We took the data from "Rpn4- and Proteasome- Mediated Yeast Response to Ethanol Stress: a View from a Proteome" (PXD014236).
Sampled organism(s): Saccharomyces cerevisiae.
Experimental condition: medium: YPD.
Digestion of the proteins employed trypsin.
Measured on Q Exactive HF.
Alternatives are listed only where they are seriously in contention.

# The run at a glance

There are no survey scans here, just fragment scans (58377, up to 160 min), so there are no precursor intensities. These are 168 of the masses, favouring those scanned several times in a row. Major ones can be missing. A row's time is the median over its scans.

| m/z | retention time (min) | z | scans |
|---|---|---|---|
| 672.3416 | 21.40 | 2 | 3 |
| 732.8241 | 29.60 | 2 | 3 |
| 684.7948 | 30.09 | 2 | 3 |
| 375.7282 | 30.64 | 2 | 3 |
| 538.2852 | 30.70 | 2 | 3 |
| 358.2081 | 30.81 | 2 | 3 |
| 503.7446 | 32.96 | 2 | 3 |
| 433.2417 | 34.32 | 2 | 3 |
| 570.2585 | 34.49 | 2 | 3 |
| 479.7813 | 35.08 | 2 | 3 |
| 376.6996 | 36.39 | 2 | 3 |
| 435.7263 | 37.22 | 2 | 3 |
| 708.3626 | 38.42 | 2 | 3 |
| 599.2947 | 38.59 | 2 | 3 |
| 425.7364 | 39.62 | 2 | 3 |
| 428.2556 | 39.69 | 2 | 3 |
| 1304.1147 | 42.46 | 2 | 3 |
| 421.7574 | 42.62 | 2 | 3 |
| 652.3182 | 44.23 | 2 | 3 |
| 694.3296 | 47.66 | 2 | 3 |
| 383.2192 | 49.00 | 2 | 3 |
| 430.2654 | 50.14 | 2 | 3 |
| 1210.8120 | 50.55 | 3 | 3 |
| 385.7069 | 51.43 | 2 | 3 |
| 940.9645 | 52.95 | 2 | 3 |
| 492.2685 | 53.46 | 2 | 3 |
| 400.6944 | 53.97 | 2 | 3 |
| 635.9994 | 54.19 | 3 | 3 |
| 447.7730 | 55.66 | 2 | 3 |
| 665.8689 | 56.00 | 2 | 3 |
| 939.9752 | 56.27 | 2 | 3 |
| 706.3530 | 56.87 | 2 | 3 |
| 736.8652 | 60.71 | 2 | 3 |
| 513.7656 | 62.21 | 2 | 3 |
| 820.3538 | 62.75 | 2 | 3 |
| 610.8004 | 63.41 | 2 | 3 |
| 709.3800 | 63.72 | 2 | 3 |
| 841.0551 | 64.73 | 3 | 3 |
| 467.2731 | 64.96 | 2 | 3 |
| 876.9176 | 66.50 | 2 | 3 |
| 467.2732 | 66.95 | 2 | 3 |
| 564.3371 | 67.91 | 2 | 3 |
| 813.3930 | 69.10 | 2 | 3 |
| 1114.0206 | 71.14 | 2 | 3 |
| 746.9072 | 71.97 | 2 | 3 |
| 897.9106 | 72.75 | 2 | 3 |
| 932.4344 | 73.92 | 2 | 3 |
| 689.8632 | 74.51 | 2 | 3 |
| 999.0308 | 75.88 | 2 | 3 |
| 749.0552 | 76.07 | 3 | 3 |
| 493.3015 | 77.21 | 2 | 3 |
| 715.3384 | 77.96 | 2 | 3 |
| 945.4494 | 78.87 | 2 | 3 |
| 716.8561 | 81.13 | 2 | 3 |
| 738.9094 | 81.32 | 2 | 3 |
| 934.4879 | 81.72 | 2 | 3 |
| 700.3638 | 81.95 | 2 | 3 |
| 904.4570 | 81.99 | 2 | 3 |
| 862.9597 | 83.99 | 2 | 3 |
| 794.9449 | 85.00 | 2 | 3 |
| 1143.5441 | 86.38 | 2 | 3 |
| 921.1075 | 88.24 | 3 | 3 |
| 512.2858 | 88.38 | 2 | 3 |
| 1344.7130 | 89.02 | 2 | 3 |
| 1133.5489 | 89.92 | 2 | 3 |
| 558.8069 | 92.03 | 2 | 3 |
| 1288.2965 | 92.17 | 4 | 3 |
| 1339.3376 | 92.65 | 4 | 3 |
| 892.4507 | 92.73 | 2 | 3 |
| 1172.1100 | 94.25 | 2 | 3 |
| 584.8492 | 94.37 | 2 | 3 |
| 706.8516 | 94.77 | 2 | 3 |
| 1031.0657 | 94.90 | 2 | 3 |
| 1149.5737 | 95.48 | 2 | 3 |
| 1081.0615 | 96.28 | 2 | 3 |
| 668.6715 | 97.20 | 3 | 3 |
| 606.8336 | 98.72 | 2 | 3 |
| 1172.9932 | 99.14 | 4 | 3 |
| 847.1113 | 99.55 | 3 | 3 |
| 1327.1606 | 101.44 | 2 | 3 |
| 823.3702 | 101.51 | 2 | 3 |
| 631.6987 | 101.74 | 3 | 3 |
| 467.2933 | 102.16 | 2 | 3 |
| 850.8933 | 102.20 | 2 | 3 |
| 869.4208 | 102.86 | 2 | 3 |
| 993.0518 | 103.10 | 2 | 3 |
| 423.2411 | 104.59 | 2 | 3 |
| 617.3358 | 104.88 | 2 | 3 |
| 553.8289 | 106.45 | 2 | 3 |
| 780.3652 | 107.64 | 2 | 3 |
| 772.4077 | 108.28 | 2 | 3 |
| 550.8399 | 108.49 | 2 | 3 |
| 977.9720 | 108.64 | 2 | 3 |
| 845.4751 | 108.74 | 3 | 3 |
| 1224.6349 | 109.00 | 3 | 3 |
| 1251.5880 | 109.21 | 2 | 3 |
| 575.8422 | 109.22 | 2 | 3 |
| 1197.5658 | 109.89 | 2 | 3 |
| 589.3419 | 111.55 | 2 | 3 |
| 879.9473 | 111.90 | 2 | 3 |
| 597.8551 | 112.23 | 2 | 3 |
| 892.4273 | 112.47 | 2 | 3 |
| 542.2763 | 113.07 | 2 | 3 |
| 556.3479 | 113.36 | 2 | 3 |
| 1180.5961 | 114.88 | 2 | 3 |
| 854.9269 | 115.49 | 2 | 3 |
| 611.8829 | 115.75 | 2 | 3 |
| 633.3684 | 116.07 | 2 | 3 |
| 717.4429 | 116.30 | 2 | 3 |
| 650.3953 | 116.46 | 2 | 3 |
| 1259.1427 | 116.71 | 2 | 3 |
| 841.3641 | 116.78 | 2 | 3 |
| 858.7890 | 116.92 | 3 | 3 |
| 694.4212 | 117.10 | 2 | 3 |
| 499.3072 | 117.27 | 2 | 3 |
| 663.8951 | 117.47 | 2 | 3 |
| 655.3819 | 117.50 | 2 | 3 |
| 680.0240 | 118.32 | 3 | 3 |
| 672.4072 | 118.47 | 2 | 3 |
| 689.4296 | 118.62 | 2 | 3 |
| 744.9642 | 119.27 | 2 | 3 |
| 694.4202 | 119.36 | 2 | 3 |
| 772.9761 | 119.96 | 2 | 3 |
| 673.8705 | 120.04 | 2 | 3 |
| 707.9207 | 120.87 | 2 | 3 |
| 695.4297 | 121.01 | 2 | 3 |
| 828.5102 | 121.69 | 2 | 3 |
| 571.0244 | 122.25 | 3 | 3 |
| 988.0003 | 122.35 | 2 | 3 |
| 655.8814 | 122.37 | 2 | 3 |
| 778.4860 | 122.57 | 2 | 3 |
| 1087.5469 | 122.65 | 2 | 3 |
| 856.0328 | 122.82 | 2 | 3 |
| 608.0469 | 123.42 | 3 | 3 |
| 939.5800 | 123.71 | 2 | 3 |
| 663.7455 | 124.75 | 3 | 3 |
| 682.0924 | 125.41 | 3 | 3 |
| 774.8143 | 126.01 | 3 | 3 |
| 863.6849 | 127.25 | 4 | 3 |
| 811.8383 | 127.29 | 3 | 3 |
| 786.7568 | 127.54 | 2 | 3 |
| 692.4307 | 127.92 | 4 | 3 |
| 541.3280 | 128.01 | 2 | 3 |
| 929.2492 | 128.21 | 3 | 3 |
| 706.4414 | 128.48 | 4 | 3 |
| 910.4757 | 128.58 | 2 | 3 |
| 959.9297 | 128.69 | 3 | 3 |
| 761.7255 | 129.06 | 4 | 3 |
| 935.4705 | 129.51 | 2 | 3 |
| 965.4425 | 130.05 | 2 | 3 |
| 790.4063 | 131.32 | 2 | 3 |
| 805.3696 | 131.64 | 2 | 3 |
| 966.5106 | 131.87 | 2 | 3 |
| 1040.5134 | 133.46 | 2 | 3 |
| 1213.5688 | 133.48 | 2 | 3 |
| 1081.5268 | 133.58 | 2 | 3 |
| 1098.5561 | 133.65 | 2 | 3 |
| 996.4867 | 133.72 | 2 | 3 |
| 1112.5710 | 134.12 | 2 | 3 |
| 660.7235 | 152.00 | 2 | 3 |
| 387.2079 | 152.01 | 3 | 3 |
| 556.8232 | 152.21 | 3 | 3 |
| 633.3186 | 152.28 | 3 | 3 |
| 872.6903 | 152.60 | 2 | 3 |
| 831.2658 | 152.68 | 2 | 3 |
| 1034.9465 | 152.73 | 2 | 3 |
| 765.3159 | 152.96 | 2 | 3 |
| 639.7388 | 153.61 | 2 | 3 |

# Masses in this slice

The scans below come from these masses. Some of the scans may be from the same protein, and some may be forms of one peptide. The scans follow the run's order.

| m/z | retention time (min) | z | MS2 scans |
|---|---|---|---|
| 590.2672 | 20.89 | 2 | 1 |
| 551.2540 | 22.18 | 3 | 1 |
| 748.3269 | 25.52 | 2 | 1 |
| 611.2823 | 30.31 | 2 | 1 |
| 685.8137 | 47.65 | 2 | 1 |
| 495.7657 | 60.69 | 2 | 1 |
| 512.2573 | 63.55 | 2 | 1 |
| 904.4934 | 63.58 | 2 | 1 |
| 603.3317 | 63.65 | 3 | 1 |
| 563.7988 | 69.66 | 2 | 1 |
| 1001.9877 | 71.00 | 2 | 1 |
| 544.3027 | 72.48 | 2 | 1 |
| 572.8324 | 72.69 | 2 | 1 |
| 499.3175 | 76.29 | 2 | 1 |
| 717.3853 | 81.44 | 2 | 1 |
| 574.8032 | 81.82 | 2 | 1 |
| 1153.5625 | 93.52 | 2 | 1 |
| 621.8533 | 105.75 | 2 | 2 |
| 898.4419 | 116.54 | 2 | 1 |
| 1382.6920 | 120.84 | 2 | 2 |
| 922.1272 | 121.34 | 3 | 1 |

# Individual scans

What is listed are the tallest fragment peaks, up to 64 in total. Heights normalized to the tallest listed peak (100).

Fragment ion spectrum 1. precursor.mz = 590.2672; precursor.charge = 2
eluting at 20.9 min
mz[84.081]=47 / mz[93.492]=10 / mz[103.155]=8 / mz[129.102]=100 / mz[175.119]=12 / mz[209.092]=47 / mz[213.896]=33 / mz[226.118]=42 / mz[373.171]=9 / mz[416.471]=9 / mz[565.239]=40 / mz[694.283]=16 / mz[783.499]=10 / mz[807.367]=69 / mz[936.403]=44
ID: DKELETC[Carbamidomethyl]ER (99%)
Source protein: Phosphoribosylaminoimidazole carboxylase (ADE2, P21264)
Assigned peaks:
- 175.119: y_1
- 565.239: y_4
- 694.283: y_5
- 807.367: y_6
- 936.403: y_7
- 373.171: b_3
- 226.118: b_2-H2O
- 84.081: immonium K-NH3

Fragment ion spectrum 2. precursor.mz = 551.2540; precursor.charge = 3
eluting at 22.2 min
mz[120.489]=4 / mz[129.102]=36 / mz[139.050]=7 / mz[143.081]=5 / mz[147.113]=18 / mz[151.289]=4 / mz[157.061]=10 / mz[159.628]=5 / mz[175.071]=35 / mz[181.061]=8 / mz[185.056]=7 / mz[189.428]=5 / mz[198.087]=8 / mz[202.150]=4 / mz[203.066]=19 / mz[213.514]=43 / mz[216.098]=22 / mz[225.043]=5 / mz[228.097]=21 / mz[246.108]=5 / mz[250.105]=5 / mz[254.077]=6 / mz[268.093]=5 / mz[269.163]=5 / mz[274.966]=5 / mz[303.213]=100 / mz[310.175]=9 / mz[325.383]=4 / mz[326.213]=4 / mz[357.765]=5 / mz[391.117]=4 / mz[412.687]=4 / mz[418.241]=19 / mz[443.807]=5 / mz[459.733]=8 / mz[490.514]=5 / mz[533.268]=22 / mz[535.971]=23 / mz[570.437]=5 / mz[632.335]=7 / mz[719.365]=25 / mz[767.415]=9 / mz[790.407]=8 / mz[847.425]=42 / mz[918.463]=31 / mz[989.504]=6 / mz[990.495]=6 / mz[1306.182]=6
ID: DSSQSSAAAGASVDDKR (99%)
Source protein: 26S proteasome regulatory subunit RPN6 (RPN6, Q12377)
Assigned peaks:
- 303.213: y_2
- 418.241: y_3
- 533.268: y_4
- 632.335: y_5
- 719.365: y_6
- 790.407: y_7
- 847.425: y_8
- 918.463: y_9
- 459.733: y_9^2+
- 989.504: y_10
- 203.066: b_2
- 185.056: b_2-H2O
- 175.071: a_2
- 143.081: internal AA
- 198.087: internal SQ-H2O
- 216.098: internal SQ
- 228.097: internal SSA-H2O
- 246.108: internal SSA

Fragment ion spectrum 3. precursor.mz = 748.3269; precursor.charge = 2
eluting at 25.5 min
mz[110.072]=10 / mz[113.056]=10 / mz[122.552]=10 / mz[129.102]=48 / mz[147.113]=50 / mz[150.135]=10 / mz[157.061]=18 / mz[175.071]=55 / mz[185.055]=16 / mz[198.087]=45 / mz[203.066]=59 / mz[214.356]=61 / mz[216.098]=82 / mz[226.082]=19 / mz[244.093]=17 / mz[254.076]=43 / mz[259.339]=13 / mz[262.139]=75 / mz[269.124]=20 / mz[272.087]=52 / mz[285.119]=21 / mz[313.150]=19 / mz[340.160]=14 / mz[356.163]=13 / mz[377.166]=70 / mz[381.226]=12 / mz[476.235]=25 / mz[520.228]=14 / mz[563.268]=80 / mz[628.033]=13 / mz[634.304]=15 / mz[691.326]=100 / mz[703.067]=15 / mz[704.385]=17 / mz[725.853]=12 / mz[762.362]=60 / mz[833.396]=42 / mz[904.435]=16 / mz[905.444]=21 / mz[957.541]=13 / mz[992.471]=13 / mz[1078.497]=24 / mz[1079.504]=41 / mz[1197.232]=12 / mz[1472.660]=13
Relative to scan 2, the neutral mass is about 156.10 Da lighter. The peaks in common include that scan's b_2. Moved by the same mass: scan 2's y_2 to 147.113 (y_1 here), y_3 to 262.139 (y_2 here), y_4 to 377.166 (y_3 here), y_5 to 476.235 (y_4 here), y_6 to 563.268 (y_5 here).
ID: DSSQSSAAAGASVDDK (99%)
Source protein: 26S proteasome regulatory subunit RPN6 (RPN6, Q12377)
Assigned peaks:
- 147.113: y_1
- 262.139: y_2
- 377.166: y_3
- 476.235: y_4
- 563.268: y_5
- 634.304: y_6
- 691.326: y_7
- 762.362: y_8
- 833.396: y_9
- 904.435: y_10
- 1078.497: y_12
- 203.066: b_2
- 129.102: y_1-H2O
- 185.055: b_2-H2O
- 272.087: b_3-H2O
- 175.071: a_2
- 198.087: internal SQ-H2O
- 216.098: internal SQ

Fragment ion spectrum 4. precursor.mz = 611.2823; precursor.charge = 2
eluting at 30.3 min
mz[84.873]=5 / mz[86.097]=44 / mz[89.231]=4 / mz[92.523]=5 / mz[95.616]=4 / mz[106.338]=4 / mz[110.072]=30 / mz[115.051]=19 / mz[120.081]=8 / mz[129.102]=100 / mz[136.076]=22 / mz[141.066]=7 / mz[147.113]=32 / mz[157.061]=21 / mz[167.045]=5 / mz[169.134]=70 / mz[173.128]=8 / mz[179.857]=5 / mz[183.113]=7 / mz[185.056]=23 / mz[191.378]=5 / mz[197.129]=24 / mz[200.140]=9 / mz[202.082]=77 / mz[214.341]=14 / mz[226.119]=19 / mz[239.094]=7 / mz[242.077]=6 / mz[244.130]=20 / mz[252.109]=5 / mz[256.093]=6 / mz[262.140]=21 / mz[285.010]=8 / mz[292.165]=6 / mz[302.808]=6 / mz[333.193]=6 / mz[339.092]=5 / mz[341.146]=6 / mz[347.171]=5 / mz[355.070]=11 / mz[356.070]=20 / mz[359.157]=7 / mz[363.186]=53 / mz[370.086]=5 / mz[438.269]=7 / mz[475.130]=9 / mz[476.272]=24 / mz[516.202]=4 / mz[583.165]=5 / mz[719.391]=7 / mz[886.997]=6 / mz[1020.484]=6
ID: SNADDGSVITDK (99%)
Source protein: Vacuolar protein sorting-associated protein 35 (VPS35, P34110)
Assigned peaks:
- 147.113: y_1
- 262.140: y_2
- 363.186: y_3
- 476.272: y_4
- 719.391: y_7
- 1020.484: y_10
- 202.082: b_2
- 129.102: y_1-H2O
- 244.130: y_2-H2O
- 185.056: b_2-NH3
- 256.093: b_3-NH3
- 359.157: internal DGSV
- 86.097: immonium L/I

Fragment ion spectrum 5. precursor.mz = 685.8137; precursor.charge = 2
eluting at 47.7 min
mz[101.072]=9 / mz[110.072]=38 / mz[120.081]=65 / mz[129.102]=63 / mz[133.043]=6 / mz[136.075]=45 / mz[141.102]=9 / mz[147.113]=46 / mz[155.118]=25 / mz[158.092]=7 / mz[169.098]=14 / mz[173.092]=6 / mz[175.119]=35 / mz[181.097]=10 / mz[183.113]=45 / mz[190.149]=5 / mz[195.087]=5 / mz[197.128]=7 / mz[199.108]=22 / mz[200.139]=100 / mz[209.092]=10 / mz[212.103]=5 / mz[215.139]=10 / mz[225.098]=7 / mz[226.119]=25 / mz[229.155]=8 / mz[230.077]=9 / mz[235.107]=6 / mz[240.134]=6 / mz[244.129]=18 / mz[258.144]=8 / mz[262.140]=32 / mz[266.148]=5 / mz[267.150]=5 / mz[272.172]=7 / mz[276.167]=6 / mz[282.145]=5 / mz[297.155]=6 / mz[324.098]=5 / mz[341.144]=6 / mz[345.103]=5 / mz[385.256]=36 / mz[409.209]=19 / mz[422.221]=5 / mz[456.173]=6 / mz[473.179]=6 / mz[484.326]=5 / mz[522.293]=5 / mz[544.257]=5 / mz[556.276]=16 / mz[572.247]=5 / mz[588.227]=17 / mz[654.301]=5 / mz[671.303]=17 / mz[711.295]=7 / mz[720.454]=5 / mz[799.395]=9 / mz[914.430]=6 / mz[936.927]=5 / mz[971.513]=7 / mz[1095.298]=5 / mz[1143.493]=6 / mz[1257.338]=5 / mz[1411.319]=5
ID: NLNDDKDFFDK (99%)
Source protein: Protein translocation protein SEC63 (SEC63, P14906)
Assigned peaks:
- 147.113: y_1
- 262.140: y_2
- 409.209: y_3
- 556.276: y_4
- 671.303: y_5
- 799.395: y_6
- 914.430: y_7
- 1143.493: y_9
- 572.247: y_9^2+
- 129.102: y_1-H2O
- 244.129: y_2-H2O
- 200.139: a_2
- 345.103: internal NDD
- 120.081: immonium F

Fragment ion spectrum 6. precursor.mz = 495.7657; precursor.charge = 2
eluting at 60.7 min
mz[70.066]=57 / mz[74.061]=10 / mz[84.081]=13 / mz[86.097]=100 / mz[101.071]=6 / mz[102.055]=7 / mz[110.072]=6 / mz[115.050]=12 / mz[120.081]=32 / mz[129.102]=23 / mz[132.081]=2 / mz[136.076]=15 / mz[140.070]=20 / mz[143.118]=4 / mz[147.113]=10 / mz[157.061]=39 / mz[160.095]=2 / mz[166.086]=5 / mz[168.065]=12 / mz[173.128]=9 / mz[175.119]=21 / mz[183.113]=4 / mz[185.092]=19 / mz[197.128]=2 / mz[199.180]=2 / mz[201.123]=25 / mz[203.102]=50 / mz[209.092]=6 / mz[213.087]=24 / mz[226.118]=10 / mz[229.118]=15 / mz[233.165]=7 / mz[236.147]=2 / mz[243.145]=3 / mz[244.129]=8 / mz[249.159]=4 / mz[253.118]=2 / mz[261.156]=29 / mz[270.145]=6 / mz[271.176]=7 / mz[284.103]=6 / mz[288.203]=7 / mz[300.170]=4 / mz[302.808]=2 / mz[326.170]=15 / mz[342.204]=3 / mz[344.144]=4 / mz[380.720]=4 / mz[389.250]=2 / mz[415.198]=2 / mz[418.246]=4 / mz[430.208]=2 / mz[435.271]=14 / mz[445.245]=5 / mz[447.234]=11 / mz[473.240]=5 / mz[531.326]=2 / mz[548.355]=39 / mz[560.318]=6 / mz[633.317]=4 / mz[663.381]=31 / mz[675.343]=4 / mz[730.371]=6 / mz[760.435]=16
ID: IFPEDLTR (85%) / none of these (15%)
Source protein: Pheromone-processing carboxypeptidase KEX1 (KEX1, P09620)
Assigned peaks:
- 175.119: y_1
- 389.250: y_3
- 633.317: y_5
- 730.371: y_6
- 261.156: b_2
- 244.129: y_4-NH3^2+
- 233.165: a_2
- 70.066: immonium P
- 74.061: immonium T
- 86.097: immonium L/I
- 102.055: immonium E
- 120.081: immonium F

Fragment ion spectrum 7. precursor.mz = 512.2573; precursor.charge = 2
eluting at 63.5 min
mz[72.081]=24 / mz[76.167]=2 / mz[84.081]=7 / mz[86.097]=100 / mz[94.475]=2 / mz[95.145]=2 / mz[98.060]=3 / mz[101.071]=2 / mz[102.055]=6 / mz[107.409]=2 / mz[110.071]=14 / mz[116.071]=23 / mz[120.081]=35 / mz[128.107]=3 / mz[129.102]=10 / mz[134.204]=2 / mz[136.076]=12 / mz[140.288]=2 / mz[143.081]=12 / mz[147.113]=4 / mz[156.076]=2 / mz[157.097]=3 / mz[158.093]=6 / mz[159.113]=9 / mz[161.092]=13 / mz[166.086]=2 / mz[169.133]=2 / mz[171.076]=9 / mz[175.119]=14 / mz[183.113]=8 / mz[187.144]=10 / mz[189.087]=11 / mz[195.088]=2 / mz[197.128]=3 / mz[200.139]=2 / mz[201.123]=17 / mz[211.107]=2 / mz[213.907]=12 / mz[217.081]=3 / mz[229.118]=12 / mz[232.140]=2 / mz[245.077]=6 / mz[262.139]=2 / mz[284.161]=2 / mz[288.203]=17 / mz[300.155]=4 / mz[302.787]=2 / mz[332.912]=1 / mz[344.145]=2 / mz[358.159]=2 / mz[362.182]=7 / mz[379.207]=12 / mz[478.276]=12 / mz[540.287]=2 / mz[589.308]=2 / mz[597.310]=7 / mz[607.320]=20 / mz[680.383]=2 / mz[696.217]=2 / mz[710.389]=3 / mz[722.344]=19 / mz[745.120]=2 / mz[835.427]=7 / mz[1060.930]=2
ID: STLDEVFGR (99%)
Source protein: Uncharacterized protein YHR097C (YHR097C, P38809)
Assigned peaks:
- 175.119: y_1
- 232.140: y_2
- 379.207: y_3
- 478.276: y_4
- 607.320: y_5
- 722.344: y_6
- 835.427: y_7
- 189.087: b_2
- 158.093: y_1-NH3
- 362.182: y_3-NH3
- 589.308: y_5-H2O
- 171.076: b_2-H2O
- 284.161: b_3-H2O
- 161.092: a_2
- 201.123: internal LD-CO
- 217.081: internal DE-CO
- 229.118: internal LD
- 245.077: internal DE
- 344.145: internal DEV
- 358.159: internal LDE
- 72.081: immonium V
- 86.097: immonium L/I
- 102.055: immonium E
- 120.081: immonium F

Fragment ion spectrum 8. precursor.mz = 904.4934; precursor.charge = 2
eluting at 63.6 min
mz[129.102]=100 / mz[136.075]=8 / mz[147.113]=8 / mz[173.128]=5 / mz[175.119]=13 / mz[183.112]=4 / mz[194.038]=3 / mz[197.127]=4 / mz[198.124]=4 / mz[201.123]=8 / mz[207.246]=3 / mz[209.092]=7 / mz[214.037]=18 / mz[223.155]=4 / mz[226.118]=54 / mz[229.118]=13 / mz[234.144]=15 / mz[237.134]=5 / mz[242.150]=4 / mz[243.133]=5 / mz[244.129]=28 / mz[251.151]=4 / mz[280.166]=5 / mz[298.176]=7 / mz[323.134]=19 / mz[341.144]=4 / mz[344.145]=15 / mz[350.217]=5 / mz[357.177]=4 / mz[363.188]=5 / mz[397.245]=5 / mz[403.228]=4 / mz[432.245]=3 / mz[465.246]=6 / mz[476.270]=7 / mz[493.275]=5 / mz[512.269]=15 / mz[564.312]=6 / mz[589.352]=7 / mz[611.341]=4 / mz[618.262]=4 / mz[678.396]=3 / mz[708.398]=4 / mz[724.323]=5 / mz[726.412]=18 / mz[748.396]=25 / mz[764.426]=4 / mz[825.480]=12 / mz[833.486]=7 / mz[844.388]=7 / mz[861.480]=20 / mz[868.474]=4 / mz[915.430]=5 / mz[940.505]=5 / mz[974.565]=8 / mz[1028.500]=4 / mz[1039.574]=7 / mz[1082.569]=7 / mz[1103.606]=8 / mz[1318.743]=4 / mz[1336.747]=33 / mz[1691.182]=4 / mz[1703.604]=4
ID: LDDKPSLVDVHLLESK (99%)
Source protein: 26S proteasome regulatory subunit RPN6 (RPN6, Q12377)
Assigned peaks:
- 147.113: y_1
- 234.144: y_2
- 363.188: y_3
- 476.270: y_4
- 589.352: y_5
- 726.412: y_6
- 825.480: y_7
- 940.505: y_8
- 1039.574: y_9
- 1336.747: y_12
- 229.118: b_2
- 344.145: b_3
- 868.474: b_8
- 1082.569: b_10
- 129.102: y_1-H2O
- 708.398: y_6-H2O
- 611.341: y_11-H2O^2+
- 1318.743: y_12-H2O
- 201.123: a_2
- 280.166: internal PSL-H2O
- 298.176: internal PSL
- 350.217: internal VHL
- 397.245: internal PSLV
- 465.246: internal DVHL
- 493.275: internal HLLE
- 512.269: internal PSLVD

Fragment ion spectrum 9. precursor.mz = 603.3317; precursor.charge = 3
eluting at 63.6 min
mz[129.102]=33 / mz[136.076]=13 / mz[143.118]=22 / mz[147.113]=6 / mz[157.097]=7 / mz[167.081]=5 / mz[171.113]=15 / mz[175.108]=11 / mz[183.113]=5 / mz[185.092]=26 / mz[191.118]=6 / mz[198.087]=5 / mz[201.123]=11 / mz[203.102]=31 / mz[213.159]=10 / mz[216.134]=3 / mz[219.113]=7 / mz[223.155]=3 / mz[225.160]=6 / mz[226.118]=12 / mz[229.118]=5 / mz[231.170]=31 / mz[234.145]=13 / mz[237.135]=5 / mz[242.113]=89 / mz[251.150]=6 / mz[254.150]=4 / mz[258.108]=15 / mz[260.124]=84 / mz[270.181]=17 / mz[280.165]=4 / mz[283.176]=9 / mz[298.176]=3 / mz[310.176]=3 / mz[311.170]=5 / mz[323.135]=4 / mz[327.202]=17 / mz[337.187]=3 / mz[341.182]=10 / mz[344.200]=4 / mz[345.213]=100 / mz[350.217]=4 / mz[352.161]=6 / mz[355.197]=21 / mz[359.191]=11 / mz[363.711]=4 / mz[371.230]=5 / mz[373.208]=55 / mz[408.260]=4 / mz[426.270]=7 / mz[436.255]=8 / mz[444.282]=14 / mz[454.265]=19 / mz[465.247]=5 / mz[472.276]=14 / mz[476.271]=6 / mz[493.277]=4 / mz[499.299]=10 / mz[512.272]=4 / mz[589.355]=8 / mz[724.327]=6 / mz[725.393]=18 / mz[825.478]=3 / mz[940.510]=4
The same neutral mass as scan 8, in a different charge state and at about the same time. Shared peaks include scan 8's b_2, y_1, y_2, y_4, y_5, y_7 and y_8.
ID: LDDKPSLVDVHLLESK (90%)
Source protein: 26S proteasome regulatory subunit RPN6 (RPN6, Q12377)
Assigned peaks:
- 147.113: y_1
- 234.145: y_2
- 476.271: y_4
- 589.355: y_5
- 363.711: y_6^2+
- 825.478: y_7
- 940.510: y_8
- 229.118: b_2
- 129.102: y_1-H2O
- 216.134: y_2-H2O
- 355.197: y_6-NH3^2+
- 201.123: a_2

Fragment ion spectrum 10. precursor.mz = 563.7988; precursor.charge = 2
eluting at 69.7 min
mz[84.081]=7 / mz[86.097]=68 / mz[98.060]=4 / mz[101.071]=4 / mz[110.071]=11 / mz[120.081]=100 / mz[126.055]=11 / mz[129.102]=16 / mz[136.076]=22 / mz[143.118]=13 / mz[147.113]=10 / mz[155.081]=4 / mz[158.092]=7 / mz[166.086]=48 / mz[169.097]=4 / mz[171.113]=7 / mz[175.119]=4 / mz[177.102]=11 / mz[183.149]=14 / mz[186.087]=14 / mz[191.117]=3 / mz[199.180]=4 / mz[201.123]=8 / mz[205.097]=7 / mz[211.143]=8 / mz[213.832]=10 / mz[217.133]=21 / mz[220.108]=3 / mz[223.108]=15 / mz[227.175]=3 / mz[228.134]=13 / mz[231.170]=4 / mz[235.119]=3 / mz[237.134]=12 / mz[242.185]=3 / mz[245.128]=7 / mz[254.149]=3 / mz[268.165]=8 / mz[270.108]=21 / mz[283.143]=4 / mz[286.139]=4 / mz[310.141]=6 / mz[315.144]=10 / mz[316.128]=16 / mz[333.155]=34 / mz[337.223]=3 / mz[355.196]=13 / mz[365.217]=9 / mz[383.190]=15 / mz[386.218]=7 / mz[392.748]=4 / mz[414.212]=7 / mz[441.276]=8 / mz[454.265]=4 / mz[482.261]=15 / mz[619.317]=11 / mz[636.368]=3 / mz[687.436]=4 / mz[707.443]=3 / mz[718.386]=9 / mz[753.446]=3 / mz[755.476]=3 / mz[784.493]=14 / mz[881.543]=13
ID: VHPGDIVVSGF (99%)
Source protein: Homoaconitase, mitochondrial (LYS4, P49367)
Assigned peaks:
- 166.086: y_1
- 223.108: y_2
- 310.141: y_3
- 237.134: b_2
- 619.317: b_6
- 718.386: b_7
- 205.097: y_2-H2O
- 270.108: internal PGD
- 286.139: internal GDI
- 383.190: internal PGDI
- 482.261: internal PGDIV
- 86.097: immonium L/I
- 110.071: immonium H
- 120.081: immonium F

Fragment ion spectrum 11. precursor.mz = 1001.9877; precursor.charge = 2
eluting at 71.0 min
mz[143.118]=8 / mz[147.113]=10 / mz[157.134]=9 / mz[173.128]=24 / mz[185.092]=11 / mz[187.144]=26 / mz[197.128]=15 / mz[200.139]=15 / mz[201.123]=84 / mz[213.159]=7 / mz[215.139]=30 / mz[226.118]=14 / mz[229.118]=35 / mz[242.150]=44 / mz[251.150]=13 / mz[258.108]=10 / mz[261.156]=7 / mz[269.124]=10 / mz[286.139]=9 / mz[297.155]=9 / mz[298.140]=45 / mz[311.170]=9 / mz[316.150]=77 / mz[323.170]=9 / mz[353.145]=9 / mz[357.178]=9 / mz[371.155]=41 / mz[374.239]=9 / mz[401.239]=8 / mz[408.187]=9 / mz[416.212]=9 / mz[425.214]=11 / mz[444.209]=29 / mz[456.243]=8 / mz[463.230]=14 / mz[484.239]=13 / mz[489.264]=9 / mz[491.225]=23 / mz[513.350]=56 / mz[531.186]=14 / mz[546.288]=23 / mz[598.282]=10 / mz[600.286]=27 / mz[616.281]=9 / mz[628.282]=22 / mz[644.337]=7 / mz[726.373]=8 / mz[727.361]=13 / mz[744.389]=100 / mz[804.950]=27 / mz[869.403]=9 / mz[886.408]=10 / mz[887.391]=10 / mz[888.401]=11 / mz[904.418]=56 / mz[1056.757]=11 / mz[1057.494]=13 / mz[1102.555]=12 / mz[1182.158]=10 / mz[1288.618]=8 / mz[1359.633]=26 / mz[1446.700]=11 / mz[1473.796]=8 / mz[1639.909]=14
ID: LSDLQSAADVVC[Carbamidomethyl]PTGDLNK (99%)
Source protein: Homoaconitase, mitochondrial (LYS4, P49367)
Assigned peaks:
- 147.113: y_1
- 261.156: y_2
- 374.239: y_3
- 489.264: y_4
- 546.288: y_5
- 744.389: y_7
- 904.418: y_8
- 1102.555: y_10
- 1288.618: y_12
- 1446.700: y_14
- 201.123: b_2
- 316.150: b_3
- 726.373: y_7-H2O
- 727.361: y_7-NH3
- 886.408: y_8-H2O
- 887.391: y_8-NH3
- 600.286: y_11-H2O^2+
- 298.140: b_3-H2O
- 173.128: a_2
- 229.118: internal DL
- 242.150: internal LQ
- 258.108: internal AAD
- 286.139: internal ADV
- 357.178: internal DLQ
- 371.155: internal PTGD
- 444.209: internal SDLQ
- 484.239: internal PTGDL
- 598.282: internal PTGDLN
- 888.401: y_8-NH3 13C

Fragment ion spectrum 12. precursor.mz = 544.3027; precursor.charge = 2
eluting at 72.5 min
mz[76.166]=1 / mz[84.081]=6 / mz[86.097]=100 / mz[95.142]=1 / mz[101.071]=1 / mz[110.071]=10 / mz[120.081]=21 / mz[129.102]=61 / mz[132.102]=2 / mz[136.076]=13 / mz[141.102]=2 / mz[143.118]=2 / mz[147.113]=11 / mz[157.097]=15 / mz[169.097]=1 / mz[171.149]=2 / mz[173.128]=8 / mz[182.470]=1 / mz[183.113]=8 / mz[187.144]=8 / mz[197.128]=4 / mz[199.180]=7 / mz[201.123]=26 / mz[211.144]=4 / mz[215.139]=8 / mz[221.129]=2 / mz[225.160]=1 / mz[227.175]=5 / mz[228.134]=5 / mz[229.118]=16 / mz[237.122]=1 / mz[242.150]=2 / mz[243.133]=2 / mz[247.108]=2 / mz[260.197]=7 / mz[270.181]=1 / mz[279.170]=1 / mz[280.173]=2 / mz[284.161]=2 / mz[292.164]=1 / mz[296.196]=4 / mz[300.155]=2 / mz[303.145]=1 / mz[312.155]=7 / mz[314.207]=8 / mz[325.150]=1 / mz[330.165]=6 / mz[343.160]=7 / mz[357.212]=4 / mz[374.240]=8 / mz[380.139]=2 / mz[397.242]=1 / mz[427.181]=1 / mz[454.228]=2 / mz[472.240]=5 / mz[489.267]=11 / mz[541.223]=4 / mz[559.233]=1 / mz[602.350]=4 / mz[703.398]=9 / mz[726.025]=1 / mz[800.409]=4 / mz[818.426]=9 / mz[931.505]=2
ID: GVLDTIDNLK (99%)
Source protein: Pheromone-processing carboxypeptidase KEX1 (KEX1, P09620)
Assigned peaks:
- 147.113: y_1
- 260.197: y_2
- 374.240: y_3
- 489.267: y_4
- 602.350: y_5
- 703.398: y_6
- 818.426: y_7
- 931.505: y_8
- 157.097: b_2
- 270.181: b_3
- 357.212: y_3-NH3
- 472.240: y_4-NH3
- 800.409: y_7-H2O
- 129.102: a_2
- 187.144: internal TI-CO
- 197.128: internal TI-H2O
- 201.123: internal LD-CO
- 215.139: internal TI
- 228.134: internal NL
- 229.118: internal LD
- 312.155: internal LDT-H2O
- 330.165: internal LDT
- 343.160: internal IDN
- 84.081: immonium K-NH3
- 86.097: immonium L/I

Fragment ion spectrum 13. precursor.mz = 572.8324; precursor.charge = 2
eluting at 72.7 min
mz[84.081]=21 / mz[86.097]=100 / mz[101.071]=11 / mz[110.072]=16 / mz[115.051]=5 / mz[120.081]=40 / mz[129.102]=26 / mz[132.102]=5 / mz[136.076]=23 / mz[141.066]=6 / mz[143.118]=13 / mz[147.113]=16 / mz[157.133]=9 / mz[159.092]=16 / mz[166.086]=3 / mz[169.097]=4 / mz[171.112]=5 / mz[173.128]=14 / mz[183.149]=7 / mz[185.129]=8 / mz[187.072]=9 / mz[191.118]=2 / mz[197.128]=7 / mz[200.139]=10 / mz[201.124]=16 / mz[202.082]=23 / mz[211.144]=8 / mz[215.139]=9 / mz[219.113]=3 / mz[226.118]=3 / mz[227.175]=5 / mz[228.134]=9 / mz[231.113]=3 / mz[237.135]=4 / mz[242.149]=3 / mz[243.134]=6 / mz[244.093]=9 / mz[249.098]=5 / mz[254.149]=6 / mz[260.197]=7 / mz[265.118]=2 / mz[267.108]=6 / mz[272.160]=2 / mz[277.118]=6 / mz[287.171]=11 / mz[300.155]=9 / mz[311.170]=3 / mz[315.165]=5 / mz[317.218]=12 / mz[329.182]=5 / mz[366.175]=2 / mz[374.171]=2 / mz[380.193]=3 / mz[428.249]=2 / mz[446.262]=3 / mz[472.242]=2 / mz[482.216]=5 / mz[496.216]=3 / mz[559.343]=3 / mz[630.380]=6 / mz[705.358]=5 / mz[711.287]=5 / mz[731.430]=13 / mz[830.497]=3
ID: SGGLVTALEGLK (99%)
Source protein: Alpha,alpha-trehalose-phosphate synthase [UDP-forming] 56 kDa subunit (TPS1, Q00764)
Assigned peaks:
- 147.113: y_1
- 260.197: y_2
- 317.218: y_3
- 446.262: y_4
- 559.343: y_5
- 630.380: y_6
- 731.430: y_7
- 830.497: y_8
- 202.082: b_3
- 315.165: b_4
- 129.102: y_1-H2O
- 428.249: y_4-H2O
- 287.171: a_4
- 228.134: internal GGL
- 254.149: internal VTA-H2O
- 272.160: internal VTA
- 300.155: internal LEG
- 84.081: immonium K-NH3
- 86.097: immonium L/I

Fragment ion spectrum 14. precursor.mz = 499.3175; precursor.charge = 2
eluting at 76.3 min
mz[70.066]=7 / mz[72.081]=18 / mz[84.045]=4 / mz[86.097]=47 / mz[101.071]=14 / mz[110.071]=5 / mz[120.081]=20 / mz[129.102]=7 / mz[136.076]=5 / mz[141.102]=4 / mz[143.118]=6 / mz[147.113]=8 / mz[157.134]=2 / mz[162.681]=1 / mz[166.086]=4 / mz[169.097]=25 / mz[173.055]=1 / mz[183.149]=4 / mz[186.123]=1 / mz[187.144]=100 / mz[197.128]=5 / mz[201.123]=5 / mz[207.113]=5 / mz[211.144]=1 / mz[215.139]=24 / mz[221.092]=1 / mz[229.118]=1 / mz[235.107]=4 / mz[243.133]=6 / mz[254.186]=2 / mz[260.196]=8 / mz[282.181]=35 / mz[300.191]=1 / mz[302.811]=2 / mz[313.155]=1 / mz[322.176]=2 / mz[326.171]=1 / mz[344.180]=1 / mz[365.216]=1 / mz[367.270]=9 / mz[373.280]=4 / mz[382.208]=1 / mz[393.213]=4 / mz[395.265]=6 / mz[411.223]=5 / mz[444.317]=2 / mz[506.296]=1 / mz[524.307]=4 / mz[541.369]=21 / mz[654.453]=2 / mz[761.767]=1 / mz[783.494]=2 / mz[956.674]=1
ID: TLEIPALIK (99%)
Source protein: Homoaconitase, mitochondrial (LYS4, P49367)
Assigned peaks:
- 147.113: y_1
- 260.196: y_2
- 373.280: y_3
- 444.317: y_4
- 541.369: y_5
- 654.453: y_6
- 783.494: y_7
- 215.139: b_2
- 344.180: b_3
- 129.102: y_1-H2O
- 197.128: b_2-H2O
- 326.171: b_3-H2O
- 187.144: a_2
- 141.102: internal PA-CO
- 169.097: internal PA
- 183.149: internal IP-CO
- 211.144: internal IP
- 243.133: internal LE
- 282.181: internal IPA
- 395.265: internal IPAL
- 411.223: internal EIPA
- 70.066: immonium P
- 84.045: immonium E-H2O
- 86.097: immonium L/I

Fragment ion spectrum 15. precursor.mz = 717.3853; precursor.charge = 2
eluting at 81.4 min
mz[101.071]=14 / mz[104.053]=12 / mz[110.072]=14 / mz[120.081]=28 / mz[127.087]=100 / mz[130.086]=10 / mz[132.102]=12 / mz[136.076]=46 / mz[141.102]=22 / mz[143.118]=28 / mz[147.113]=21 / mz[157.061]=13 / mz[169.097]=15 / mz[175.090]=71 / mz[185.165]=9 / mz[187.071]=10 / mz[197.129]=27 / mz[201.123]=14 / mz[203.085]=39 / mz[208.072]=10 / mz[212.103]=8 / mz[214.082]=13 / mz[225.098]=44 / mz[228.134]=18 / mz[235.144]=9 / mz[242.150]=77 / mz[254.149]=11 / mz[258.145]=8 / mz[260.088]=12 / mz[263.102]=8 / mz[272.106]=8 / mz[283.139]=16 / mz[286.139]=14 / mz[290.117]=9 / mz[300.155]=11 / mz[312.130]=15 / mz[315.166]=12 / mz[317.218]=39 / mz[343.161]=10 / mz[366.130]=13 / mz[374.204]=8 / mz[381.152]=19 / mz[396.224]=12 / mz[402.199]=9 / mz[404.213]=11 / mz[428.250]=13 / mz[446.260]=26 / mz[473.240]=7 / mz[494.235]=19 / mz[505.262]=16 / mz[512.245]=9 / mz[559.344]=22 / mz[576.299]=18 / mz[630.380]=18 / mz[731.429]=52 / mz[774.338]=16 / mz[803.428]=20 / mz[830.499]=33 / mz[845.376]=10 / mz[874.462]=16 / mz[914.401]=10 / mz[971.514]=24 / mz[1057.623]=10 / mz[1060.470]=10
Relative to scan 13, this peptide measures about 289.11 Da heavier. The peaks in common include scan 13's y_1, y_3, y_4, y_5, y_6, y_7 and y_8.
ID: AMSSGGLVTALEGLK (99%)
Source protein: Alpha,alpha-trehalose-phosphate synthase [UDP-forming] 56 kDa subunit (TPS1, Q00764)
Assigned peaks:
- 147.113: y_1
- 317.218: y_3
- 446.260: y_4
- 559.344: y_5
- 630.380: y_6
- 731.429: y_7
- 830.499: y_8
- 1057.623: y_11
- 203.085: b_2
- 290.117: b_3
- 130.086: y_1-NH3
- 428.250: y_4-H2O
- 272.106: b_3-H2O
- 175.090: a_2
- 228.134: internal GGL
- 300.155: internal LEG
- 315.166: internal SGGL
- 104.053: immonium M

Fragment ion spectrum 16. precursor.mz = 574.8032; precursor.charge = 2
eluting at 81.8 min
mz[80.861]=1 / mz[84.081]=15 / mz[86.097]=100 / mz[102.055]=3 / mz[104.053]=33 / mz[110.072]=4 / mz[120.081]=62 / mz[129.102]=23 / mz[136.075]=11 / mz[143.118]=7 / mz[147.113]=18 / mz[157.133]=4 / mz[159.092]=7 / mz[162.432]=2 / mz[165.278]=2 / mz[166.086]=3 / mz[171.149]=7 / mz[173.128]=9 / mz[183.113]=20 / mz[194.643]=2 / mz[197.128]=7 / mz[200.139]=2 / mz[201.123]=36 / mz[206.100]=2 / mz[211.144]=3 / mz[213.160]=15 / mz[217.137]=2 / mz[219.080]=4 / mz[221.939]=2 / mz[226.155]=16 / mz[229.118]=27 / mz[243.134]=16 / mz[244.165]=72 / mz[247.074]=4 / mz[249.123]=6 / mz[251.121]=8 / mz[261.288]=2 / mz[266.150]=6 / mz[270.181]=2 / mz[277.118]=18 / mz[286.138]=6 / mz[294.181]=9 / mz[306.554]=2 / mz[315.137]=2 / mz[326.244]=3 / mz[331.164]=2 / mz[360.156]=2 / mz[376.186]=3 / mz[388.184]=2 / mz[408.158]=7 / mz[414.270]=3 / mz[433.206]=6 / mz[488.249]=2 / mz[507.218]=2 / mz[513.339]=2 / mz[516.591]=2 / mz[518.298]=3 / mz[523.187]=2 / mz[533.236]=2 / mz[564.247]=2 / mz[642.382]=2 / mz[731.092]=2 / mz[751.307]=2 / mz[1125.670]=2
ID: LDMFEVGIPK (99%)
Source protein: Guanine nucleotide exchange factor SRM1 (SRM1, P21827)
Assigned peaks:
- 147.113: y_1
- 244.165: y_2
- 414.270: y_4
- 513.339: y_5
- 642.382: y_6
- 229.118: b_2
- 360.156: b_3
- 129.102: y_1-H2O
- 226.155: y_2-H2O
- 201.123: a_2
- 211.144: internal IP
- 219.080: internal DM-CO
- 247.074: internal DM
- 249.123: internal FE-CO
- 270.181: internal VGI
- 277.118: internal FE
- 286.138: internal EVG
- 376.186: internal FEV
- 408.158: internal MFE
- 433.206: internal FEVG
- 523.187: internal DMFE
- 84.081: immonium K-NH3
- 86.097: immonium L/I
- 102.055: immonium E
- 104.053: immonium M
- 120.081: immonium F

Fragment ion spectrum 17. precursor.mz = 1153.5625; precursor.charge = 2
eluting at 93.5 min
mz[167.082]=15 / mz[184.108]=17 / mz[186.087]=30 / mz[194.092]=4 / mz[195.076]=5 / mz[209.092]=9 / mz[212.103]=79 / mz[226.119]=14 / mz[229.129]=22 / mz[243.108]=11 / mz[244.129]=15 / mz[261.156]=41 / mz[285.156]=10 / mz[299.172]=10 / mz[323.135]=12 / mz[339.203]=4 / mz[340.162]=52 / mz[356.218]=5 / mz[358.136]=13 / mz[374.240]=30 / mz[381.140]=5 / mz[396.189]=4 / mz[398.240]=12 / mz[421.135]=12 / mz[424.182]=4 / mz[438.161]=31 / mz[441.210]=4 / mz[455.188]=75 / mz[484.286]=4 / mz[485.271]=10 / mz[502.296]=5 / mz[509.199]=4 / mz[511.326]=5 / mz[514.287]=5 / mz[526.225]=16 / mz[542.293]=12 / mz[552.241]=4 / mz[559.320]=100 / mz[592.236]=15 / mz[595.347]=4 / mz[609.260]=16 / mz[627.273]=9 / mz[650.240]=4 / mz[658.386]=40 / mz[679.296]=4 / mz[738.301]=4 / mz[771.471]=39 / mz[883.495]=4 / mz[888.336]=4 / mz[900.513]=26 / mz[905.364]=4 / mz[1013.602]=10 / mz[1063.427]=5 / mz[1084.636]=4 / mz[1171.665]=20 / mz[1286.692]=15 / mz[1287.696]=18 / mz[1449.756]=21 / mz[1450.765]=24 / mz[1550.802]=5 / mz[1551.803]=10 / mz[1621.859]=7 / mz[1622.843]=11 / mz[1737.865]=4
ID: ETPNQDATYDSALELVGQLNK (99%)
Source protein: 26S proteasome regulatory subunit RPN6 (RPN6, Q12377)
Assigned peaks:
- 261.156: y_2
- 374.240: y_3
- 502.296: y_4
- 559.320: y_5
- 658.386: y_6
- 771.471: y_7
- 900.513: y_8
- 1013.602: y_9
- 1084.636: y_10
- 1171.665: y_11
- 1286.692: y_12
- 1449.756: y_13
- 1550.802: y_14
- 244.129: y_2-NH3
- 484.286: y_4-H2O
- 485.271: y_4-NH3
- 542.293: y_5-NH3
- 883.495: y_8-NH3
- 424.182: b_4-H2O
- 552.241: b_5-H2O
- 738.301: b_7-H2O
- 184.108: internal PN-CO
- 186.087: internal GQ
- 212.103: internal PN
- 243.108: internal NQ
- 285.156: internal VGQ
- 299.172: internal GQL
- 340.162: internal PNQ
- 356.218: internal LEL
- 358.136: internal NQD
- 398.240: internal LVGQ
- 441.210: internal TPNQ
- 455.188: internal PNQD
- 526.225: internal PNQDA
- 627.273: internal PNQDAT
- 1287.696: y_12 13C
- 1450.765: y_13 13C

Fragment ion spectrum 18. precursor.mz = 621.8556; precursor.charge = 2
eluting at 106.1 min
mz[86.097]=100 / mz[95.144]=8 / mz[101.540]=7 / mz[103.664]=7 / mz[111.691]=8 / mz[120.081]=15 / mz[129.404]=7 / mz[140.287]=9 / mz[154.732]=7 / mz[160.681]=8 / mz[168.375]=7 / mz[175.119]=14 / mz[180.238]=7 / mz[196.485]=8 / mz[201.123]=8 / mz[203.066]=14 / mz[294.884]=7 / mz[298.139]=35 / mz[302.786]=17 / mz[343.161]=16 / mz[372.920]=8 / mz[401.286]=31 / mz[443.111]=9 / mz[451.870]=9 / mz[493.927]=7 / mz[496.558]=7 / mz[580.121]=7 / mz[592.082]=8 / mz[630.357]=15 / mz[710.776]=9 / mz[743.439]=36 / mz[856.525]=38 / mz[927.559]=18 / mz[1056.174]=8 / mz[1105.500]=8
ID: DSLALINDLLR (99%)
Source protein: 26S proteasome regulatory subunit RPN6 (RPN6, Q12377)
Assigned peaks:
- 175.119: y_1
- 401.286: y_3
- 630.357: y_5
- 743.439: y_6
- 856.525: y_7
- 927.559: y_8
- 203.066: b_2
- 298.139: b_3-H2O
- 201.123: internal SL
- 343.161: internal IND
- 86.097: immonium L/I

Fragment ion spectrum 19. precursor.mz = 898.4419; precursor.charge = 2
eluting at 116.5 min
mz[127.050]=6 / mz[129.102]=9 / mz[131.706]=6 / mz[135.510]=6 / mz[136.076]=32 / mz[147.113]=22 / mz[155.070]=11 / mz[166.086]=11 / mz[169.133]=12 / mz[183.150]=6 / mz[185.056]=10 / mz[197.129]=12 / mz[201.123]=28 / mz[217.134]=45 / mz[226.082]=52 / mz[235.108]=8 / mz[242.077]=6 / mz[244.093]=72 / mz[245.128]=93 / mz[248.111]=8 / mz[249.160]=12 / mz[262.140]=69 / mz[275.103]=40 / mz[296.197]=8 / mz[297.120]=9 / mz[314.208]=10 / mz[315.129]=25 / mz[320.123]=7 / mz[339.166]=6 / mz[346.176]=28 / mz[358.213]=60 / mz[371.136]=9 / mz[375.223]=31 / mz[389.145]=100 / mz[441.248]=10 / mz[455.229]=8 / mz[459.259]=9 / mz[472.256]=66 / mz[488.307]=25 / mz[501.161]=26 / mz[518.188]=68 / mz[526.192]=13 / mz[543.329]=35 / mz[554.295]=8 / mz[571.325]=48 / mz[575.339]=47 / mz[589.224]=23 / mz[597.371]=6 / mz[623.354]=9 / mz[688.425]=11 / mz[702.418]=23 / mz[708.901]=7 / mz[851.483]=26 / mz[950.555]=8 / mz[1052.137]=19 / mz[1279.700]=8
ID: [Gln->pyro-Glu]-QYNEAEQVYLSLLDK (99%)
Source protein: 26S proteasome regulatory subunit RPN6 (RPN6, Q12377)
Assigned peaks:
- 147.113: y_1
- 262.140: y_2
- 375.223: y_3
- 488.307: y_4
- 575.339: y_5
- 688.425: y_6
- 851.483: y_7
- 950.555: y_8
- 275.103: b_2
- 389.145: b_3
- 518.188: b_4
- 589.224: b_5
- 129.102: y_1-H2O
- 371.136: b_3-H2O
- 501.161: b_4-NH3
- 296.197: internal LSL-H2O
- 297.120: internal NEA-H2O
- 314.208: internal LSL
- 315.129: internal NEA
- 136.076: immonium Y

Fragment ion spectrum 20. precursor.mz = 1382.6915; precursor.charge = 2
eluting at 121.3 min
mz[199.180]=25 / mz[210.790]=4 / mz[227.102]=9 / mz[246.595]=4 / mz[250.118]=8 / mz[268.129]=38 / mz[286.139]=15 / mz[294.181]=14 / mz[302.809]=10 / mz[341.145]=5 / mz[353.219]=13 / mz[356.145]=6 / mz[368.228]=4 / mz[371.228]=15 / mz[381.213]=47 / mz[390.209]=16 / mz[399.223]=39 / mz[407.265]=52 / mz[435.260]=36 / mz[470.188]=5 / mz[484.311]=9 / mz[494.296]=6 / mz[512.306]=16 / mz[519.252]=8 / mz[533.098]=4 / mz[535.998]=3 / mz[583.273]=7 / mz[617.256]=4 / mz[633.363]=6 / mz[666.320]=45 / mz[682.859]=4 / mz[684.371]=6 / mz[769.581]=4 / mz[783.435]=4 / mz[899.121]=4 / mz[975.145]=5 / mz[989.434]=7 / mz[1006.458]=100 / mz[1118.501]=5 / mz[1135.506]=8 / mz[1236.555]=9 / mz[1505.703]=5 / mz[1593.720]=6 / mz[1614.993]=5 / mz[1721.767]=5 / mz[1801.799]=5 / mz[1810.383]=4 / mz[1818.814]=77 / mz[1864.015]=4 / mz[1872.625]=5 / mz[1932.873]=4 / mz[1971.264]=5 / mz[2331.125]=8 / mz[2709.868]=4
ID: [Gln->pyro-Glu]-QPLIPTSLIPEENLTEPQDFESQR (90%)
Source protein: Protein translocation protein SEC63 (SEC63, P14906)
Assigned peaks:
- 390.209: y_3
- 519.252: y_4
- 666.320: y_5
- 1006.458: y_8
- 1135.506: y_9
- 1236.555: y_10
- 1721.767: y_14
- 1818.814: y_15
- 435.260: b_4
- 633.363: b_6
- 989.434: y_8-NH3
- 1801.799: y_15-NH3
- 294.181: a_3
- 407.265: a_4
- 227.102: internal PE
- 268.129: internal PTS-H2O
- 286.139: internal PTS
- 341.145: internal PQD
- 356.145: internal PEE
- 399.223: internal IPTS
- 470.188: internal PEEN
- 512.306: internal PTSLI
- 583.273: internal PEENL
- 617.256: internal PQDFE

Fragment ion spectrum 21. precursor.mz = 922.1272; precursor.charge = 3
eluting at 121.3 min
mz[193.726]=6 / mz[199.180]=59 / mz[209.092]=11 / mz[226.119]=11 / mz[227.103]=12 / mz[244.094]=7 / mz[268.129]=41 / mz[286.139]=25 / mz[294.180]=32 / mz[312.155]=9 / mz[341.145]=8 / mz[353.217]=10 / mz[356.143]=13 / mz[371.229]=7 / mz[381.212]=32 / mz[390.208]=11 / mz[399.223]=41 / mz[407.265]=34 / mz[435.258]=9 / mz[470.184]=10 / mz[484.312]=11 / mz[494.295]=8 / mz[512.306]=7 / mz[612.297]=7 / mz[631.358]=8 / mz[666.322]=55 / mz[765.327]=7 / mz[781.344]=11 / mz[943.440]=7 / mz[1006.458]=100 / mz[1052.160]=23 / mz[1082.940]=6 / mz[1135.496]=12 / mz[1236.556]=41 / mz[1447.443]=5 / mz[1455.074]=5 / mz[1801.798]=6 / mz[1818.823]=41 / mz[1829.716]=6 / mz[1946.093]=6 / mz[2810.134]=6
The same neutral mass as scan 20, in a different charge state and at about the same time. Shared peaks include scan 20's b_4, y_3, y_5, y_8, y_9, y_10 and y_15.
ID: [Gln->pyro-Glu]-QPLIPTSLIPEENLTEPQDFESQR (90%)
Source protein: Protein translocation protein SEC63 (SEC63, P14906)
Assigned peaks:
- 390.208: y_3
- 666.322: y_5
- 781.344: y_6
- 1006.458: y_8
- 1135.496: y_9
- 1236.556: y_10
- 1818.823: y_15
- 209.092: b_2
- 435.258: b_4
- 1801.798: y_15-NH3
- 294.180: a_3
- 407.265: a_4
- 226.119: internal PQ
- 227.103: internal PE
- 244.094: internal EN
- 268.129: internal PTS-H2O
- 286.139: internal PTS
- 341.145: internal PQD
- 356.143: internal PEE
- 399.223: internal IPTS
- 470.184: internal PEEN
- 512.306: internal PTSLI

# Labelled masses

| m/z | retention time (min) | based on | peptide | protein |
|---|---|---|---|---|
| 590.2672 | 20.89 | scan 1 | DKELETC[Carbamidomethyl]ER | ADE2 |
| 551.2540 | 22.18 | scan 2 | DSSQSSAAAGASVDDKR | RPN6 |
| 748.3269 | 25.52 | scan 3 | DSSQSSAAAGASVDDK | RPN6 |
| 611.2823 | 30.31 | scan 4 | SNADDGSVITDK | VPS35 |
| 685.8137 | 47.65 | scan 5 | NLNDDKDFFDK | SEC63 |
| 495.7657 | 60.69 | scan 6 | IFPEDLTR | KEX1 |
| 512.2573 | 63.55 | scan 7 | STLDEVFGR | YHR097C |
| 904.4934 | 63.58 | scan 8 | LDDKPSLVDVHLLESK | RPN6 |
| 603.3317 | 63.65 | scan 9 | LDDKPSLVDVHLLESK | RPN6 |
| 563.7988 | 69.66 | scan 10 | VHPGDIVVSGF | LYS4 |
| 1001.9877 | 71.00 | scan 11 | LSDLQSAADVVC[Carbamidomethyl]PTGDLNK | LYS4 |
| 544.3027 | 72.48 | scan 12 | GVLDTIDNLK | KEX1 |
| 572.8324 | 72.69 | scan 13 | SGGLVTALEGLK | TPS1 |
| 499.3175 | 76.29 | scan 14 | TLEIPALIK | LYS4 |
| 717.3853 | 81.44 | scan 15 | AMSSGGLVTALEGLK | TPS1 |
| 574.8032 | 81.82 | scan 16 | LDMFEVGIPK | SRM1 |
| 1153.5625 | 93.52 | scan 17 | ETPNQDATYDSALELVGQLNK | RPN6 |
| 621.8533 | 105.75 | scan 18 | DSLALINDLLR | RPN6 |
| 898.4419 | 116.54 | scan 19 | [Gln->pyro-Glu]-QYNEAEQVYLSLLDK | RPN6 |
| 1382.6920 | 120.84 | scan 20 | [Gln->pyro-Glu]-QPLIPTSLIPEENLTEPQDFESQR | SEC63 |
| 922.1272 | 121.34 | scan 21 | [Gln->pyro-Glu]-QPLIPTSLIPEENLTEPQDFESQR | SEC63 |

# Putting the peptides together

- Scans 2, 3, 8, 9, 17, 18 and 19: 6 peptides of 26S proteasome regulatory subunit RPN6 (RPN6, Q12377). These scans cover residues 19-50, 153-163, 168-183 and 401-421 of its 434 residues.
- Scans 5, 20 and 21: 2 peptides of Protein translocation protein SEC63 (SEC63, P14906). These scans cover residues 462-485 and 539-549 of its 663 residues.
- Scans 6 and 12: 2 peptides of Pheromone-processing carboxypeptidase KEX1 (KEX1, P09620). These scans cover residues 183-190 and 412-421 of its 729 residues.
- Scans 10, 11 and 14: 3 peptides of Homoaconitase, mitochondrial (LYS4, P49367). These scans cover residues 345-363, 561-571 and 614-622 of its 693 residues.
- Scans 13 and 15: 2 peptides of Alpha,alpha-trehalose-phosphate synthase [UDP-forming] 56 kDa subunit (TPS1, Q00764). These scans cover residues 41-55 of its 495 residues.